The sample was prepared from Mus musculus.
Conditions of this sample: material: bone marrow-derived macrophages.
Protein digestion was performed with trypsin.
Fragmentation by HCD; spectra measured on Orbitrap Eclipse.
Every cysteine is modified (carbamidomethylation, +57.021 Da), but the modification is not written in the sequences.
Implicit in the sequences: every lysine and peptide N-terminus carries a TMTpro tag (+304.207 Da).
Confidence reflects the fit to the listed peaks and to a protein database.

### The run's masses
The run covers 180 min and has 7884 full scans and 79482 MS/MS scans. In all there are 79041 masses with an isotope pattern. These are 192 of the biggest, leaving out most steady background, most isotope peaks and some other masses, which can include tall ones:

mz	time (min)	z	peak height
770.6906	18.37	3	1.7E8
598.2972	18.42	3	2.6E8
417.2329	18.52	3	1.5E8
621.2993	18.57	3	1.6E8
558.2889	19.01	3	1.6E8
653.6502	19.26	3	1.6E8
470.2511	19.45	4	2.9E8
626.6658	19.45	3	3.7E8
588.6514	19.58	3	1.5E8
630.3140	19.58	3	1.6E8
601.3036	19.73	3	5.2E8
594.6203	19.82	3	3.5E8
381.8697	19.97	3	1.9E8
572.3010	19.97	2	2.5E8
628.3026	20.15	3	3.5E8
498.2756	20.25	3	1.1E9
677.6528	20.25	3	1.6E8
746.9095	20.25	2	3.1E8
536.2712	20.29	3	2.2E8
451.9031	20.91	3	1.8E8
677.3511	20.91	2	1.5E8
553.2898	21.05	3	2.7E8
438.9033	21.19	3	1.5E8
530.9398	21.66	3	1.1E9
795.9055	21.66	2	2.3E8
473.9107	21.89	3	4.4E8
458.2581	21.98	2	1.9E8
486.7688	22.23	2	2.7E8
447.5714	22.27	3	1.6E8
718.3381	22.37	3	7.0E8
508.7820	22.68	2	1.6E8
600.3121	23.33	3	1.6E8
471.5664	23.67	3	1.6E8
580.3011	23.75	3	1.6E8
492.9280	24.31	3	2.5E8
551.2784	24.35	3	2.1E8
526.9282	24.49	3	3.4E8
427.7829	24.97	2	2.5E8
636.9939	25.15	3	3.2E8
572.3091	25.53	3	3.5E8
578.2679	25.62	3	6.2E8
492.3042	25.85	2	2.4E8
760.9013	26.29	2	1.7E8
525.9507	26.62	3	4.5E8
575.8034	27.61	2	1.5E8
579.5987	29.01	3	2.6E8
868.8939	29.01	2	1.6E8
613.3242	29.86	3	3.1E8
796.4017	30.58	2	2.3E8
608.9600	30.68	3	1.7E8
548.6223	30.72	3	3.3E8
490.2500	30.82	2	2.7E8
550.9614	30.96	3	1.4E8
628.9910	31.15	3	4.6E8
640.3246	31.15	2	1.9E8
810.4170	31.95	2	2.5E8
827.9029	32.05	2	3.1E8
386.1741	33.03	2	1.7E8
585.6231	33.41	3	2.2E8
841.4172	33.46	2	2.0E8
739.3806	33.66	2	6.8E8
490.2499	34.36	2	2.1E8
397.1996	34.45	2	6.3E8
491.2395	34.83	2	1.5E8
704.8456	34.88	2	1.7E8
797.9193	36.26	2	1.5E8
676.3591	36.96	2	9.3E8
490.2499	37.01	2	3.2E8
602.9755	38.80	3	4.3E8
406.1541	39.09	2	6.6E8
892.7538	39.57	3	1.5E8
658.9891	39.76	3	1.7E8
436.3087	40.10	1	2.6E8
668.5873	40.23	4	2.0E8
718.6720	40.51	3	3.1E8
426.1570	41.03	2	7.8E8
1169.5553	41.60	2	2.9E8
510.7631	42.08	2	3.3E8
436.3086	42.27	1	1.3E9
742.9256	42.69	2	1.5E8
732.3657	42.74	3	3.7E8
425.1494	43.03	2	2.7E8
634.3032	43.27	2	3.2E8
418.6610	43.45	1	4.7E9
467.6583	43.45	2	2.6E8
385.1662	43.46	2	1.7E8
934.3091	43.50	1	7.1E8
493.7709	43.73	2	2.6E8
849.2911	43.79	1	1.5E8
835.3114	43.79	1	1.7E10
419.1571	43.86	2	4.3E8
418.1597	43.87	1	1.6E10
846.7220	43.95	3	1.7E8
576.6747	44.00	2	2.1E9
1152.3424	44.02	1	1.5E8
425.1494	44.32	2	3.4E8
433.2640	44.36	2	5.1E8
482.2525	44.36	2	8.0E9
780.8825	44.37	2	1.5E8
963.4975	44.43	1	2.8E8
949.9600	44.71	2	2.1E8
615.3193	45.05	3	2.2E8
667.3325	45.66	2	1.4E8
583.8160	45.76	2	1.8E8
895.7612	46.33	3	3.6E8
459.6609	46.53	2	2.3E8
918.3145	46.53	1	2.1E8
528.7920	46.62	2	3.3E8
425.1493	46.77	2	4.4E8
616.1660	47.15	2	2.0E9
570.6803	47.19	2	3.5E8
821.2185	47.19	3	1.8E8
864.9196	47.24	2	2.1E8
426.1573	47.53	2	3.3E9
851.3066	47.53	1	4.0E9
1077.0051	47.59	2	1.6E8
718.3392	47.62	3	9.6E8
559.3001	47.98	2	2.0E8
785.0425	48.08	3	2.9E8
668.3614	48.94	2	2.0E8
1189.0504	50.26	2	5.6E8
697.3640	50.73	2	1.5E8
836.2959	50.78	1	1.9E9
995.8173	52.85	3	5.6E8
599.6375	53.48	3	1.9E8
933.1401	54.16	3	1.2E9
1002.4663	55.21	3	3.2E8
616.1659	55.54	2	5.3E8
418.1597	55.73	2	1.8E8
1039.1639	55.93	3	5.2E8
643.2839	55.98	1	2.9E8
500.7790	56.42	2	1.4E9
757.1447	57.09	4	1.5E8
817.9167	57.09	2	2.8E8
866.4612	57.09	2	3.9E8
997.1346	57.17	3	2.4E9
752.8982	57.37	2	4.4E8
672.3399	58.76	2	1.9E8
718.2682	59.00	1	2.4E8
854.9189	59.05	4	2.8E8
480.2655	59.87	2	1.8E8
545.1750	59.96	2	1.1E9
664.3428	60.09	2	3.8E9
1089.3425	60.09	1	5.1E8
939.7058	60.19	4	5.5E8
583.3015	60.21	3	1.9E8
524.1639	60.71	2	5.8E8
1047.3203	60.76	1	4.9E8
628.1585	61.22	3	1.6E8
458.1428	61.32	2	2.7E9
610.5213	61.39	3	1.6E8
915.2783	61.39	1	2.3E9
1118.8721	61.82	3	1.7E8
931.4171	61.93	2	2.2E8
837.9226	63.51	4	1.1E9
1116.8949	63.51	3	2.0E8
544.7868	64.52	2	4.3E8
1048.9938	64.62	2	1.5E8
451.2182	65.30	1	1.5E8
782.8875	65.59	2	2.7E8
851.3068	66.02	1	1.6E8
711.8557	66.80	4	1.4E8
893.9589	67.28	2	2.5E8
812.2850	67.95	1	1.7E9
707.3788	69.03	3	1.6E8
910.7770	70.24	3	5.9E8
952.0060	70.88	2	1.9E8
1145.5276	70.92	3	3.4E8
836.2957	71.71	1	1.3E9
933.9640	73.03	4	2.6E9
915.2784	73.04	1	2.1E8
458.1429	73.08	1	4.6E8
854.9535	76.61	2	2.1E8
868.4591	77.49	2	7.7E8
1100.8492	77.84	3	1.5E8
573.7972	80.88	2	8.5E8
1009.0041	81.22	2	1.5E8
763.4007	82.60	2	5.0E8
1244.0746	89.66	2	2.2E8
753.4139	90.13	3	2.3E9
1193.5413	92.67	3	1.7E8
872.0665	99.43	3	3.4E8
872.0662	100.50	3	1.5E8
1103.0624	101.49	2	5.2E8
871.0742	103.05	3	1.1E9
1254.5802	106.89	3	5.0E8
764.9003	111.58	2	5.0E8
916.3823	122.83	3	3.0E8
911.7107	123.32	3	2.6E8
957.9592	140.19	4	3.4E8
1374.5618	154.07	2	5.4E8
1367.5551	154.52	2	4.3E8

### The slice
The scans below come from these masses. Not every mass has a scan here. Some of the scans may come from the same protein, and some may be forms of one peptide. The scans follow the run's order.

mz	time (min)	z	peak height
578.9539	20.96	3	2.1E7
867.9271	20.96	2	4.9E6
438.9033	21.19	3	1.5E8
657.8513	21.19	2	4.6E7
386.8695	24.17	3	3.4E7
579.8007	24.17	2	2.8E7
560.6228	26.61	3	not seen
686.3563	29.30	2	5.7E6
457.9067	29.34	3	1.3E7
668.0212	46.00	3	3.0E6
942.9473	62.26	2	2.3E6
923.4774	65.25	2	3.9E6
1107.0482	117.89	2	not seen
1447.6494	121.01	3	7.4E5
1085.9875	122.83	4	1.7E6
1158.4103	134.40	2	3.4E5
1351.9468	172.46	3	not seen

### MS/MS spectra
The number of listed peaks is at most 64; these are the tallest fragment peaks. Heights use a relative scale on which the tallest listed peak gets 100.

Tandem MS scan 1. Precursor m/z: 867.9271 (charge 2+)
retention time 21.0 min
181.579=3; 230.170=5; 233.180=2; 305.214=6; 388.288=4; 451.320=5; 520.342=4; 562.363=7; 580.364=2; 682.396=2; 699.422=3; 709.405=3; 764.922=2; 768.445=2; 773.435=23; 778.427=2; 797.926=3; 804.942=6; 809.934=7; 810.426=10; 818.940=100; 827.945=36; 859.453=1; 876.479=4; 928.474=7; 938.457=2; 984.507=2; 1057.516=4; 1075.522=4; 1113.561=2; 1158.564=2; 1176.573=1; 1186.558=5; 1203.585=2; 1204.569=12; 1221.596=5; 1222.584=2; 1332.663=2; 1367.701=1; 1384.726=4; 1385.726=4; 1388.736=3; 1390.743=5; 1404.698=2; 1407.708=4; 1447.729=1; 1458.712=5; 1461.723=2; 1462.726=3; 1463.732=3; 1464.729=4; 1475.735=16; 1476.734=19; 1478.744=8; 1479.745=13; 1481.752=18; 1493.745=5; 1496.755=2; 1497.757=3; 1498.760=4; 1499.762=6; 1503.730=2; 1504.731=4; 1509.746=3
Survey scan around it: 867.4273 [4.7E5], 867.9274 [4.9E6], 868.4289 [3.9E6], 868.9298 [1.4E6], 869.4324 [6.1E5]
Peak labels: 451.320 y1 +K; 580.364 y2 +E; 709.405 y3 +E; 562.363 b2 +TR; 699.422 b3 +H; 859.453 b4 +C; 778.427 y4-H3PO4; 938.457 y5-H3PO4; 1075.522 y6-H3PO4; 682.396 b3-NH3; 928.474 b5-H3PO4; 1057.516 b6-H3PO4; 1186.558 b7-H3PO4; 818.940 p-H3PO4++; 305.214 cleaved tag
Candidate: TRHCS[Phospho]EEK
Probability: 99%

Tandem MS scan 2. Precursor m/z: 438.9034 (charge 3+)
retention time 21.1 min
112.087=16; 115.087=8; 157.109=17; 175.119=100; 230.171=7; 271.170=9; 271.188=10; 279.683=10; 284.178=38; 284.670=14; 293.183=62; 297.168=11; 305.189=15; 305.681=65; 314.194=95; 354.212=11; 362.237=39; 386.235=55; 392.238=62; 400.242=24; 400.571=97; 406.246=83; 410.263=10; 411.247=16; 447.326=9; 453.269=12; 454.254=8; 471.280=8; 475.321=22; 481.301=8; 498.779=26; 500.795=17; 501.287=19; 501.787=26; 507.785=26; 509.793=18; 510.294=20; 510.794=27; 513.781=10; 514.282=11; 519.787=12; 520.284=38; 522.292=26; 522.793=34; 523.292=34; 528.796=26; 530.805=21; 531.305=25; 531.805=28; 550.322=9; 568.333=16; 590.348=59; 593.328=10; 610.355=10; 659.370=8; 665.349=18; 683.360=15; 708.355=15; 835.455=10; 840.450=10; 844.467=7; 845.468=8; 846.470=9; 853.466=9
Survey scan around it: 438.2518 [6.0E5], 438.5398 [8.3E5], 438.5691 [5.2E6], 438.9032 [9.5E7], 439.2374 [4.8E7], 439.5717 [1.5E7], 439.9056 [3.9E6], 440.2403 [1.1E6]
Peak labels: 175.119 y1 +R; 279.683 y4++ +ARR; 362.237 b1 +G; 475.321 b2 +L; 590.348 b3 +D; 157.109 y1-H2O; 314.194 y2-NH3; 271.170 y4-NH3++; 659.370 b4-H3PO4; 447.326 a2; 406.246 p-H3PO4+++; 112.087 imm. R-NH3
Candidate: GLDS[Phospho]ARRR
Probability: 98%

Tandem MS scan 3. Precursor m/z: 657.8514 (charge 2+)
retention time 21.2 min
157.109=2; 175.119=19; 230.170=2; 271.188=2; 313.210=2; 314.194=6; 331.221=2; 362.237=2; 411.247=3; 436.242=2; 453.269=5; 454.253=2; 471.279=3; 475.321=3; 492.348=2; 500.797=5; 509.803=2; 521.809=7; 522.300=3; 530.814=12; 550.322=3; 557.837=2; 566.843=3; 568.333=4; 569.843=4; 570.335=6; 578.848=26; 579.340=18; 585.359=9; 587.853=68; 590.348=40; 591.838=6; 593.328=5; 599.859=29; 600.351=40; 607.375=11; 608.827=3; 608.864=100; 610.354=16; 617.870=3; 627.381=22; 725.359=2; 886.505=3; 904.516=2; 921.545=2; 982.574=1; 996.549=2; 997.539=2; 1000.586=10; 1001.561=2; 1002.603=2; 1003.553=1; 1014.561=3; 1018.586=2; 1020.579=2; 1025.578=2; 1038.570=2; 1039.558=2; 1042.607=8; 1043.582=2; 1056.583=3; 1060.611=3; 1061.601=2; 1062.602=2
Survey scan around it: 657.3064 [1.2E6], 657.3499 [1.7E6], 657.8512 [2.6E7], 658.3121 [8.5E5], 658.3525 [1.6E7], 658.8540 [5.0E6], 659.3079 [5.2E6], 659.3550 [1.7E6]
Same neutral mass as scan 2, in a different charge state and at about the same time. Shared peaks include that scan's b1, b2, b3 and y1.
Peak labels: 175.119 y1 +R; 331.221 y2 +R; 725.359 y5 +S[Phospho]AR; 362.237 b1 +G; 475.321 b2 +L; 590.348 b3 +D; 157.109 y1-H2O; 313.210 y2-H2O; 314.194 y2-NH3; 627.381 y5-H3PO4; 886.505 b6-H3PO4; 1042.607 b7-H3PO4; 521.809 b7-H3PO4++; 608.864 p-H3PO4++
Candidate: GLDS[Phospho]ARRR
Probability: 99%

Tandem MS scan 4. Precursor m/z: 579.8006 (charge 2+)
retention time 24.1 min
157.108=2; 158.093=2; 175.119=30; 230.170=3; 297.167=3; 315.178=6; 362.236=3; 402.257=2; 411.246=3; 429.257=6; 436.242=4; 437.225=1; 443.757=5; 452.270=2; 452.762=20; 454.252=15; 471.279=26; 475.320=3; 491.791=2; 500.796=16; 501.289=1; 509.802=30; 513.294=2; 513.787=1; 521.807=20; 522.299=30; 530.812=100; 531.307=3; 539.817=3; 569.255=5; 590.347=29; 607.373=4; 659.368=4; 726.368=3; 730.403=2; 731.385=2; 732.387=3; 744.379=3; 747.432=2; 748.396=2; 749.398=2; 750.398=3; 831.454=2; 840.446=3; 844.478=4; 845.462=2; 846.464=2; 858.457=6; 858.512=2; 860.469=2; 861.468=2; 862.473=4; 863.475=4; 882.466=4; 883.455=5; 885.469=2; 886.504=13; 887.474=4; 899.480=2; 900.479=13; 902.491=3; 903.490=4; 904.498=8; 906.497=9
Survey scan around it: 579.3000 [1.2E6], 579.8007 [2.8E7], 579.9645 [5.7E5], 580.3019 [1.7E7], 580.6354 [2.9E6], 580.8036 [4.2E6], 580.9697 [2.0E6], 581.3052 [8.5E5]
Relative to scan 3, the neutral mass is about 156.10 Da lighter. The peaks in common include that scan's b1, b2, b3 and y1. Moved by the same mass: scan 3's y5 to 569.255 (y4 here).
Peak labels: 175.119 y1 +R; 402.257 y3 +AR; 569.255 y4 +S[Phospho]; 362.236 b1 +G; 475.320 b2 +L; 590.347 b3 +D; 157.108 y1-H2O; 158.093 y1-NH3; 471.279 y4-H3PO4; 659.368 b4-H3PO4; 730.403 b5-H3PO4; 886.504 b6-H3PO4; 443.757 b6-H3PO4++; 530.812 p-H3PO4++
Candidate: GLDS[Phospho]ARR
Probability: 99%

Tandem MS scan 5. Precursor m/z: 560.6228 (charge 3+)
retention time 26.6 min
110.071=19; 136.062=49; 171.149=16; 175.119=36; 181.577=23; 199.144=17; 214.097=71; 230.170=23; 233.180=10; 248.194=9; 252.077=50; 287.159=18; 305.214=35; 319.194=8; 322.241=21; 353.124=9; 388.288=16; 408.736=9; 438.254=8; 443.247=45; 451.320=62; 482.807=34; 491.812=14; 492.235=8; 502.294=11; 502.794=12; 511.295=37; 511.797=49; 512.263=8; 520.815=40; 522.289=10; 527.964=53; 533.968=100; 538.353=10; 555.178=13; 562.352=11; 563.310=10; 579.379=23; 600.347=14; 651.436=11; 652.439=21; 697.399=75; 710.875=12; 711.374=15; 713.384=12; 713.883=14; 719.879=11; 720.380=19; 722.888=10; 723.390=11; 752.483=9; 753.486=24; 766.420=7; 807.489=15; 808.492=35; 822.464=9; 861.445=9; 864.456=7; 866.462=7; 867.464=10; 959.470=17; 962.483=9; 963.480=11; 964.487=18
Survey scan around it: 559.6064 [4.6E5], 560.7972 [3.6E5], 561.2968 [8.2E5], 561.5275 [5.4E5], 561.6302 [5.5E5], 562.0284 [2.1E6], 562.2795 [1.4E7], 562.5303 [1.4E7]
Peak labels: 175.119 y1 +R; 600.347 y6; 697.399 y7 +P; 563.310 b3 +SNG; 408.736 b5++ +PR; 492.235 b6++ +S[Phospho]; 766.420 y8-H3PO4; 443.247 b6-H3PO4++; 527.964 p-H3PO4+++; 305.214 cleaved tag
Candidate: SNGPRS[Phospho]PPGTAVR
Probability: 90%

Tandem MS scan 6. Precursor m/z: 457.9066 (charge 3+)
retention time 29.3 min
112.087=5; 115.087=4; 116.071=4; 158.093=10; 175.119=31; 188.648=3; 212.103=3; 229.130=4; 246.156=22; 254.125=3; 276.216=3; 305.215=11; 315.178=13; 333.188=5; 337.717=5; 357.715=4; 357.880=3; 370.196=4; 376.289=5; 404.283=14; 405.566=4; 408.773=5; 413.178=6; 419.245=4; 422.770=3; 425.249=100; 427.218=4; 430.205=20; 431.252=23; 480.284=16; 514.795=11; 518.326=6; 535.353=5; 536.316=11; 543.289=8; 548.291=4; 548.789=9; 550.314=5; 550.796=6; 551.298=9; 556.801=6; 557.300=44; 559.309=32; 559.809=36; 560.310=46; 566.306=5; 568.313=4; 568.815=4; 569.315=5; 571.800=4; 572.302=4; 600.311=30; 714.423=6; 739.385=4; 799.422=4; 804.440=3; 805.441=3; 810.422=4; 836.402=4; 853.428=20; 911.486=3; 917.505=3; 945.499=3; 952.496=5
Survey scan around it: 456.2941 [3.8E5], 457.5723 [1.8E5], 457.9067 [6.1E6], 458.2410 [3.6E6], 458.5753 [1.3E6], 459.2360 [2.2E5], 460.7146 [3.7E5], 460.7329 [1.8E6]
Peak labels: 175.119 y1 +R; 246.156 y2 +A; 404.283 b1 +V; 518.326 b2 +N; 337.717 b3++ +R; 422.770 b5++ +GL; 480.284 b6++ +D; 158.093 y1-NH3; 229.130 y2-NH3; 315.178 y3-H3PO4; 430.205 y4-H3PO4; 543.289 y5-H3PO4; 600.311 y6-H3PO4; 714.423 b4-NH3; 357.715 b4-NH3++; 514.795 b7-H3PO4++; 550.314 b8-H3PO4++; 376.289 a1; 425.249 p-H3PO4+++; 112.087 imm. R-NH3; 305.215 cleaved tag
Candidate: VNRGLDS[Phospho]AR
Probability: 99%

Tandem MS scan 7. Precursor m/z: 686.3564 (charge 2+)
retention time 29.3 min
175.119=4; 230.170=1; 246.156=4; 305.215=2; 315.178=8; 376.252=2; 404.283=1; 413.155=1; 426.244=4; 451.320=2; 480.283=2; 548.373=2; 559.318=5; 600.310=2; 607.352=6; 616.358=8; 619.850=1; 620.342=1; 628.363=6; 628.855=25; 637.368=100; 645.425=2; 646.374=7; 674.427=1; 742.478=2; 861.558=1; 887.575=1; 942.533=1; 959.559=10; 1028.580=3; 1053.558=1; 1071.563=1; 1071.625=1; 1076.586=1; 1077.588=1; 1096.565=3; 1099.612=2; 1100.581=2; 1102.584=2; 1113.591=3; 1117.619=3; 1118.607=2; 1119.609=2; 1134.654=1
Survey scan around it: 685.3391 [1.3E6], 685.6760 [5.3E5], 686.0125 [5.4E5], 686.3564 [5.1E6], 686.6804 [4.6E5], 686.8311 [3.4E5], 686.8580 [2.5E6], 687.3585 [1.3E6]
The same neutral mass as scan 6, in a different charge state and at about the same time. The peaks in common include that scan's b1, b6++, y1 and y2.
Peak labels: 175.119 y1 +R; 246.156 y2 +A; 413.155 y3 +S[Phospho]; 404.283 b1 +V; 674.427 b3 +NR; 959.559 b6 +GLD; 480.283 b6++; 315.178 y3-H3PO4; 600.310 y6-H3PO4; 942.533 b6-NH3; 1028.580 b7-H3PO4; 1099.612 b8-H3PO4; 637.368 p-H3PO4++; 305.215 cleaved tag
Candidate: VNRGLDS[Phospho]AR
Probability: 99%

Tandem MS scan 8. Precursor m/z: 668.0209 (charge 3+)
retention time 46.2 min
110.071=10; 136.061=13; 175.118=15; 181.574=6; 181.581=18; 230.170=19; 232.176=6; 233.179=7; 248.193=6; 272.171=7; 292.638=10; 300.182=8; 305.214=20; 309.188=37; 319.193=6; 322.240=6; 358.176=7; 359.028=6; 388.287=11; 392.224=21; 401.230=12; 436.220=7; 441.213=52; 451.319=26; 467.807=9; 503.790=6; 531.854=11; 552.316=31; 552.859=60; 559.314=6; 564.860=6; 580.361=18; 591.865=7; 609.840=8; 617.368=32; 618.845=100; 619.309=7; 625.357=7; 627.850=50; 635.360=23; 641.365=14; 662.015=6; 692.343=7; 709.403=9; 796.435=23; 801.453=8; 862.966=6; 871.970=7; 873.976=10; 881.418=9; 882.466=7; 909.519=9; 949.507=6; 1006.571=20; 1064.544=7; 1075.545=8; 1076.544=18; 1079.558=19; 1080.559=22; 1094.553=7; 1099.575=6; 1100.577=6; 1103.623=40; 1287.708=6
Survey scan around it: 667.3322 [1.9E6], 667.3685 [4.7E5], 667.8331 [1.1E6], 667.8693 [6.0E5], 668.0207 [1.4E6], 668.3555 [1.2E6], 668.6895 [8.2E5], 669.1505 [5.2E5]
Peak labels: 451.319 y1 +K; 580.361 y2 +E; 709.403 y3 +E; 796.435 y4 +S; 909.519 y5 +L; 1006.571 y6 +P; 503.790 y6++; 1103.623 y7 +P; 552.316 y7++; 1287.708 y9 +PS; 358.176 b3++ +RSS[Phospho]; 617.368 b3-H3PO4; 309.188 b3-H3PO4++; 801.453 b5-H3PO4; 881.418 b5-H2O; 401.230 b5-H3PO4++; 441.213 b5-H2O++; 635.360 p-H3PO4+++; 662.015 p-H2O+++; 305.214 cleaved tag
Candidate: RSS[Phospho]PSPPLSEEK
Probability: 90%
Other possibilities: RS[Phospho]SPSPPLSEEK - 10%
Localization is not certain.

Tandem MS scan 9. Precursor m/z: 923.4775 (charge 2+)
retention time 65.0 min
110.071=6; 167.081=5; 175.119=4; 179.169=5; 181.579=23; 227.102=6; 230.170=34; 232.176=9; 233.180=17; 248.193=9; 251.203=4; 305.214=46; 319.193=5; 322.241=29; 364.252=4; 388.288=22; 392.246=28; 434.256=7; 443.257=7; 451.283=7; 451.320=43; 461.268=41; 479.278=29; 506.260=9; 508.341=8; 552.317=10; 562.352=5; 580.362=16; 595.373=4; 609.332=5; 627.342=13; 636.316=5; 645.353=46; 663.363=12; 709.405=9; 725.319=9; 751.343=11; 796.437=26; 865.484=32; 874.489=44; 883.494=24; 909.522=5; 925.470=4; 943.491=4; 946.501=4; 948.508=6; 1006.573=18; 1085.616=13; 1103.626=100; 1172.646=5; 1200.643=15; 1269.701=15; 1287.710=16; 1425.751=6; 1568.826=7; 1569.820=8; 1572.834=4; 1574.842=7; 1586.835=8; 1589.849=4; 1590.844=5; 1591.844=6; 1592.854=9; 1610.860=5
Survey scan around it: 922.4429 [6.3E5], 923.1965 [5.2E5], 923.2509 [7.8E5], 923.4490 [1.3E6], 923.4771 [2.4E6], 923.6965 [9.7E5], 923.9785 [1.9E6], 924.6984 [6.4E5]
Compared with scan 8, the neutral mass is about 156.10 Da lighter. Shared peaks include that scan's y1, y2, y3, y4, y5, y6, y7 and y7++.
Peak labels: 451.320 y1 +K; 580.362 y2 +E; 709.405 y3 +E; 796.437 y4 +S; 909.522 y5 +L; 1006.573 y6 +P; 1103.626 y7 +P; 552.317 y7++; 392.246 b1 +S; 479.278 b2 +S; 562.352 y2-H2O; 1085.616 y7-H2O; 1172.646 y8-H3PO4; 1269.701 y9-H3PO4; 461.268 b2-H2O; 645.353 b4-H3PO4; 725.319 b4-H2O; 364.252 a1; 451.283 a2; 874.489 p-H3PO4++; 305.214 cleaved tag
Candidate: SSPS[Phospho]PPLSEEK
Probability: 80%
Other possibilities: SS[Phospho]PSPPLSEEK - 15%
Localization is not certain.

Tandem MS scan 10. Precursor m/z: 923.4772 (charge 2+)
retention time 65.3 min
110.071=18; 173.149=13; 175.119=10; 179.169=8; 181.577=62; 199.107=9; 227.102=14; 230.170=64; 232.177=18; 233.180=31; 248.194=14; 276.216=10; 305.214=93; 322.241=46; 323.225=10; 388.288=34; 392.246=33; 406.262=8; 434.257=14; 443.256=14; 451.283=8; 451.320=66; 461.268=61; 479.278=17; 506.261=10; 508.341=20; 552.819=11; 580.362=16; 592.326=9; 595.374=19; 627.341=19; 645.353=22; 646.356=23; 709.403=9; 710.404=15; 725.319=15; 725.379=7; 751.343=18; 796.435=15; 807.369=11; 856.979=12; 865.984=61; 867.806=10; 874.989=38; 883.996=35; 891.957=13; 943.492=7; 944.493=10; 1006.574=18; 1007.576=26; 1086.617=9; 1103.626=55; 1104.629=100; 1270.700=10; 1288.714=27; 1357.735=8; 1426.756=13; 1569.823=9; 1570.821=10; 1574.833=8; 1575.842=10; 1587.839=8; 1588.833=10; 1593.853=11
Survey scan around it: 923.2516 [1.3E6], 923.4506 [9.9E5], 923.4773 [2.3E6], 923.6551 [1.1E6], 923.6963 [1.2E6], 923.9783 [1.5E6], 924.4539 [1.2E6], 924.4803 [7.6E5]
Compared with scan 8, the neutral mass is about 156.10 Da lighter. Recurring here: that scan's y1, y2, y3, y4, y6 and y7.
Peak labels: 451.320 y1 +K; 580.362 y2 +E; 709.403 y3 +E; 796.435 y4 +S; 1006.574 y6 +PL; 1103.626 y7 +P; 392.246 b1 +S; 479.278 b2 +S; 461.268 b2-H2O; 645.353 b4-H3PO4; 725.319 b4-H2O; 451.283 a2; 305.214 cleaved tag
Candidate: SSPS[Phospho]PPLSEEK
Probability: 70%
Other possibilities: SS[Phospho]PSPPLSEEK - 25%
Localization is not certain.

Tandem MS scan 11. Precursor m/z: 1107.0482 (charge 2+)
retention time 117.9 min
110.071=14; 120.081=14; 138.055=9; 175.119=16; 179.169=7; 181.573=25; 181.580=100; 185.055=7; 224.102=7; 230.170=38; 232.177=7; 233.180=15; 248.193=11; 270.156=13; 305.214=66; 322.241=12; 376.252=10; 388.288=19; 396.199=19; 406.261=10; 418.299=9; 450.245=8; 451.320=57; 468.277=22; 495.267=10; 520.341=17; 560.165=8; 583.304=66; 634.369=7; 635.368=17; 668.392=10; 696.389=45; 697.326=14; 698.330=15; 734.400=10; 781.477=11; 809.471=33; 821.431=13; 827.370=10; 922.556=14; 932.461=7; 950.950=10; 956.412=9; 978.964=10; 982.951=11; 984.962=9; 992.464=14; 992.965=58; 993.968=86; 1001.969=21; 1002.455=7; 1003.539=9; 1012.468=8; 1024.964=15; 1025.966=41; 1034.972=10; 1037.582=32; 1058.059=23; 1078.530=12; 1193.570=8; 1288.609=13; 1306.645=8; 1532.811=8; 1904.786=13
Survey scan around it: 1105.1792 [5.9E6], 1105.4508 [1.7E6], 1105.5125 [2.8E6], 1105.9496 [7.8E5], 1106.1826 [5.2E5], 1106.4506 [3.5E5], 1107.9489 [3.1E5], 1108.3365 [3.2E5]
Peak labels: 451.320 y1 +K; 468.277 b1 +Y; 583.304 b2 +D; 696.389 b3 +L; 809.471 b4 +I; 922.556 b5 +L; 1037.582 b6 +D; 520.341 y2-H3PO4; 635.368 y3-H3PO4; 821.431 y5-H3PO4; 1078.530 y7-H3PO4; 1306.645 y9-H3PO4; 1532.811 y11-H3PO4; 668.392 a3; 781.477 a4; 1058.059 p-H3PO4++; 305.214 cleaved tag
Candidate: YDLILDEQGEDS[Phospho]K
Probability: 99%

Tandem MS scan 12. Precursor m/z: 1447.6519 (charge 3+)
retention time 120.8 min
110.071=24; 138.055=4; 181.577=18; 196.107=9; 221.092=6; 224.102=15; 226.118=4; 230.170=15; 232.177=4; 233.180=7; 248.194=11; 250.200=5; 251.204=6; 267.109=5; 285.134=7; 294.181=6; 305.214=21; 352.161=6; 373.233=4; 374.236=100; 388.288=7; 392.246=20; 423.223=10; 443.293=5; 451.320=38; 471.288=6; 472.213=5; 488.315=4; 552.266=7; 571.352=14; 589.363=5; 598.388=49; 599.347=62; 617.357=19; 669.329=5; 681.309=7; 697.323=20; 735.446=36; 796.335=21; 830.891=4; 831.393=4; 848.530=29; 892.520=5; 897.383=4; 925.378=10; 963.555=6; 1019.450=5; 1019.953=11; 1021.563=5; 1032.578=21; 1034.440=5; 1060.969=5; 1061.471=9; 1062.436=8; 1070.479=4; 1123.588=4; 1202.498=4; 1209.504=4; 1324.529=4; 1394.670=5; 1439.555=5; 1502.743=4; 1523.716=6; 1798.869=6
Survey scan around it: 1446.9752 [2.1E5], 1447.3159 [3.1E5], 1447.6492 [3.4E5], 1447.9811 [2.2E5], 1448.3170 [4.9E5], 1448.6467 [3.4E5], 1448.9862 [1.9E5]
Peak labels: 451.320 y1 +K; 598.388 y2 +F; 735.446 y3 +H; 848.530 y4 +L; 963.555 y5 +D; 1123.588 y6 +C; 1523.716 b11-NH3; 110.071 imm. H; 305.214 cleaved tag
Candidate: RSPQPPAEEDEDDFDDTLVAIDT[Phospho]YNCDLHFK
Probability: 20%
Other possibilities: RS[Phospho]PQPPAEEDEDDFDDTLVAIDTYNCDLHFK - 15%; RSPQPPAEEDEDDFDDT[Phospho]LVAIDTYNCDLHFK - 10%; RSPQPPAEEDEDDFDDTLVAIDTY[Phospho]NCDLHFK - 10%
Localization is not certain.

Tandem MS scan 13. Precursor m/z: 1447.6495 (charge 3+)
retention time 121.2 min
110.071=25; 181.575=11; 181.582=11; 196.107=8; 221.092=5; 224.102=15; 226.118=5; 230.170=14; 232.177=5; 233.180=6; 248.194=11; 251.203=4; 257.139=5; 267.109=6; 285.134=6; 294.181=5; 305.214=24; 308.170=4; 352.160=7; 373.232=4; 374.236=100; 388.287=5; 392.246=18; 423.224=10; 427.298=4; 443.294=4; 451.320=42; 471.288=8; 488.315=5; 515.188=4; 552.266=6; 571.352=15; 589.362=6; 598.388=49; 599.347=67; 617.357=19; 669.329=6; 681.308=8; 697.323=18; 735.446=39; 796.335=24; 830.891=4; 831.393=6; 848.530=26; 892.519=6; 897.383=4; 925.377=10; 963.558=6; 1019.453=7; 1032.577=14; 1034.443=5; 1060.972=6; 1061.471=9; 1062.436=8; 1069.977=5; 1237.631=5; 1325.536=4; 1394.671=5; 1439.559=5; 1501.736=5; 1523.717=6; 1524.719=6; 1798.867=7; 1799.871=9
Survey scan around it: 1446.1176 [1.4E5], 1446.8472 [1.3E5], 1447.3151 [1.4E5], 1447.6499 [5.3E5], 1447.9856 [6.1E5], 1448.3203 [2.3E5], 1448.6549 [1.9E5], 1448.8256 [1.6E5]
Peak labels: 451.320 y1 +K; 598.388 y2 +F; 735.446 y3 +H; 848.530 y4 +L; 963.558 y5 +D; 1237.631 y7 +NC; 1501.736 y9 +TY; 110.071 imm. H; 305.214 cleaved tag
Candidate: RS[Phospho]PQPPAEEDEDDFDDTLVAIDTYNCDLHFK
Probability: 40%
Other possibilities: RSPQPPAEEDEDDFDDT[Phospho]LVAIDTYNCDLHFK - 20%
Localization is not certain.

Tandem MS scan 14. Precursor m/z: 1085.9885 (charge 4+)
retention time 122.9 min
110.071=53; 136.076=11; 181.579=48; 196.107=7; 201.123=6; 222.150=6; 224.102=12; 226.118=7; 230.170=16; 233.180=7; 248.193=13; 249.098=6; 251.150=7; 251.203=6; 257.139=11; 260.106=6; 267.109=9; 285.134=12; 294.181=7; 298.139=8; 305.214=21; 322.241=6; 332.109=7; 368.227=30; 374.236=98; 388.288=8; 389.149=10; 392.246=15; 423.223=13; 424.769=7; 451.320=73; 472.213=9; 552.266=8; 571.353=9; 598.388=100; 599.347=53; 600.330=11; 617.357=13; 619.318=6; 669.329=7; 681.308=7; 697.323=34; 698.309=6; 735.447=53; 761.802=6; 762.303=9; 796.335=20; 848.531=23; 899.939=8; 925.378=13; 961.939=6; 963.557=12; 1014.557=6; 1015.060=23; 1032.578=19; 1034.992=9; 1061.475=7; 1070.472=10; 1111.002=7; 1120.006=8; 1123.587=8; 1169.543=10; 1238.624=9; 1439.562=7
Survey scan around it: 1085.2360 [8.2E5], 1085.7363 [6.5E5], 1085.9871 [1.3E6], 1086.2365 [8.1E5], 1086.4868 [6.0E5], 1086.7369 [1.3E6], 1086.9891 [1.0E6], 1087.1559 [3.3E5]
Peak labels: 451.320 y1 +K; 598.388 y2 +F; 735.447 y3 +H; 368.227 y3++; 848.531 y4 +L; 424.769 y4++; 963.557 y5 +D; 1123.587 y6 +C; 619.318 y7++ +N; 298.139 int(PAE); 389.149 int(CDL); 110.071 imm. H; 136.076 imm. Y; 305.214 cleaved tag
Candidate: RSPQPPAEEDEDDFDDT[Phospho]LVAIDTYNCDLHFK
Probability: 20%
Other possibilities: RSPQPPAEEDEDDFDDTLVAIDT[Phospho]YNCDLHFK - 15%; RS[Phospho]PQPPAEEDEDDFDDTLVAIDTYNCDLHFK - 15%
Localization is not certain.

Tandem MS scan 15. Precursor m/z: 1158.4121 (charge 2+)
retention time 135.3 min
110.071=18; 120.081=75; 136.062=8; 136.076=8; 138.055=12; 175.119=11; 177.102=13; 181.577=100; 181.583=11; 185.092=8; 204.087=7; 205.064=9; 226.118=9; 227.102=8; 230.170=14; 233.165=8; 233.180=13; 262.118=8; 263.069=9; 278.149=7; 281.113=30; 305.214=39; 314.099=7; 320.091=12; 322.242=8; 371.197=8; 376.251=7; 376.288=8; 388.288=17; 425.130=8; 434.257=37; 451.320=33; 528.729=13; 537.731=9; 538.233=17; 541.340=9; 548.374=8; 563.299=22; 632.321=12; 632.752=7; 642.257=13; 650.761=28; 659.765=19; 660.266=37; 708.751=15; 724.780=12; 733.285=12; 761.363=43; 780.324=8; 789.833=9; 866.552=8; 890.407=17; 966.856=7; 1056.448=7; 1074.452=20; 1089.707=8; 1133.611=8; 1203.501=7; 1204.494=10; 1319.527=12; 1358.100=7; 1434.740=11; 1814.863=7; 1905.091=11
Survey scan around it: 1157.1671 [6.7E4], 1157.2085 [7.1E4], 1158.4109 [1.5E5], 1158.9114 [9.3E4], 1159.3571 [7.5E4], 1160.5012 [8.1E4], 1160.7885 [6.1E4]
Peak labels: -
Candidate: not identified

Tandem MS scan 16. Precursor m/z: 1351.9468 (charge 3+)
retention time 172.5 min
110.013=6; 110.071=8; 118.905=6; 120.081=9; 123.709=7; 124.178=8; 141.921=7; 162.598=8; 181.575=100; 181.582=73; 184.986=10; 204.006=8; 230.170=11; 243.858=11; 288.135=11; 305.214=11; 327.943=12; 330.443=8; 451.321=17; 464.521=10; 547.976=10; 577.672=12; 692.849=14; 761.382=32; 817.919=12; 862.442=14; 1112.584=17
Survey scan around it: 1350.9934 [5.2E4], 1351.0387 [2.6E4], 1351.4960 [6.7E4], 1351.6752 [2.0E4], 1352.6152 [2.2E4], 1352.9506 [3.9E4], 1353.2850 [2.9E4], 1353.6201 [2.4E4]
Peak labels: -
Candidate: not identified

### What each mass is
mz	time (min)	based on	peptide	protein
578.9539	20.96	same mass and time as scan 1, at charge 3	TRHCS[Phospho]EEK	Ppil4
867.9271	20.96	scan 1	TRHCS[Phospho]EEK	Ppil4
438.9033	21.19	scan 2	GLDS[Phospho]ARRR	Coro1a
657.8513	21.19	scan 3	GLDS[Phospho]ARRR	Coro1a
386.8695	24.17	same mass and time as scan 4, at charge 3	GLDS[Phospho]ARR	Coro1a
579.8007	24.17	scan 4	GLDS[Phospho]ARR	Coro1a
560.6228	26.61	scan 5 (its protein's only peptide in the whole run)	SNGPRS[Phospho]PPGTAVR	Ankrd44 (rests on one peptide)
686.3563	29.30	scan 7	VNRGLDS[Phospho]AR	Coro1a
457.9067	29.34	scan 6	VNRGLDS[Phospho]AR	Coro1a
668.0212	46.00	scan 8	RSS[Phospho]PSPPLSEEK (site uncertain)	Snx11
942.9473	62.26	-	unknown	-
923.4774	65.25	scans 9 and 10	SSPS[Phospho]PPLSEEK (site uncertain)	Snx11
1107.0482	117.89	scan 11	YDLILDEQGEDS[Phospho]K	Ppil4
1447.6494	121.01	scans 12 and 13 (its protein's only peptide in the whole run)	RS[Phospho]PQPPAEEDEDDFDDTLVAIDTYNCDLHFK (only a guess)	Hnrnpul1, if the peptide is right (rests on one peptide)
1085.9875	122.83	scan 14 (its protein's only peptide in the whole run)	RSPQPPAEEDEDDFDDT[Phospho]LVAIDTYNCDLHFK (only a guess)	Hnrnpul1, if the peptide is right (rests on one peptide)
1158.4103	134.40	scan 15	unknown	-
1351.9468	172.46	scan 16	unknown	-

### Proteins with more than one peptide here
- Scans 1 and 11: 2 peptides of Peptidyl-prolyl cis-trans isomerase-like 4 (Ppil4, Q9CXG3). These scans cover residues 363-375 and 389-396 of its 492 residues.
- Scans 2, 3, 4, 6 and 7: 3 peptides of Coronin-1A (Coro1a, O89053). These scans cover residues 406-416 of its 461 residues.
- Scans 8, 9 and 10: 2 peptides of Sorting nexin-11 (Snx11, Q91WL6). These scans cover residues 190-201 of its 271 residues.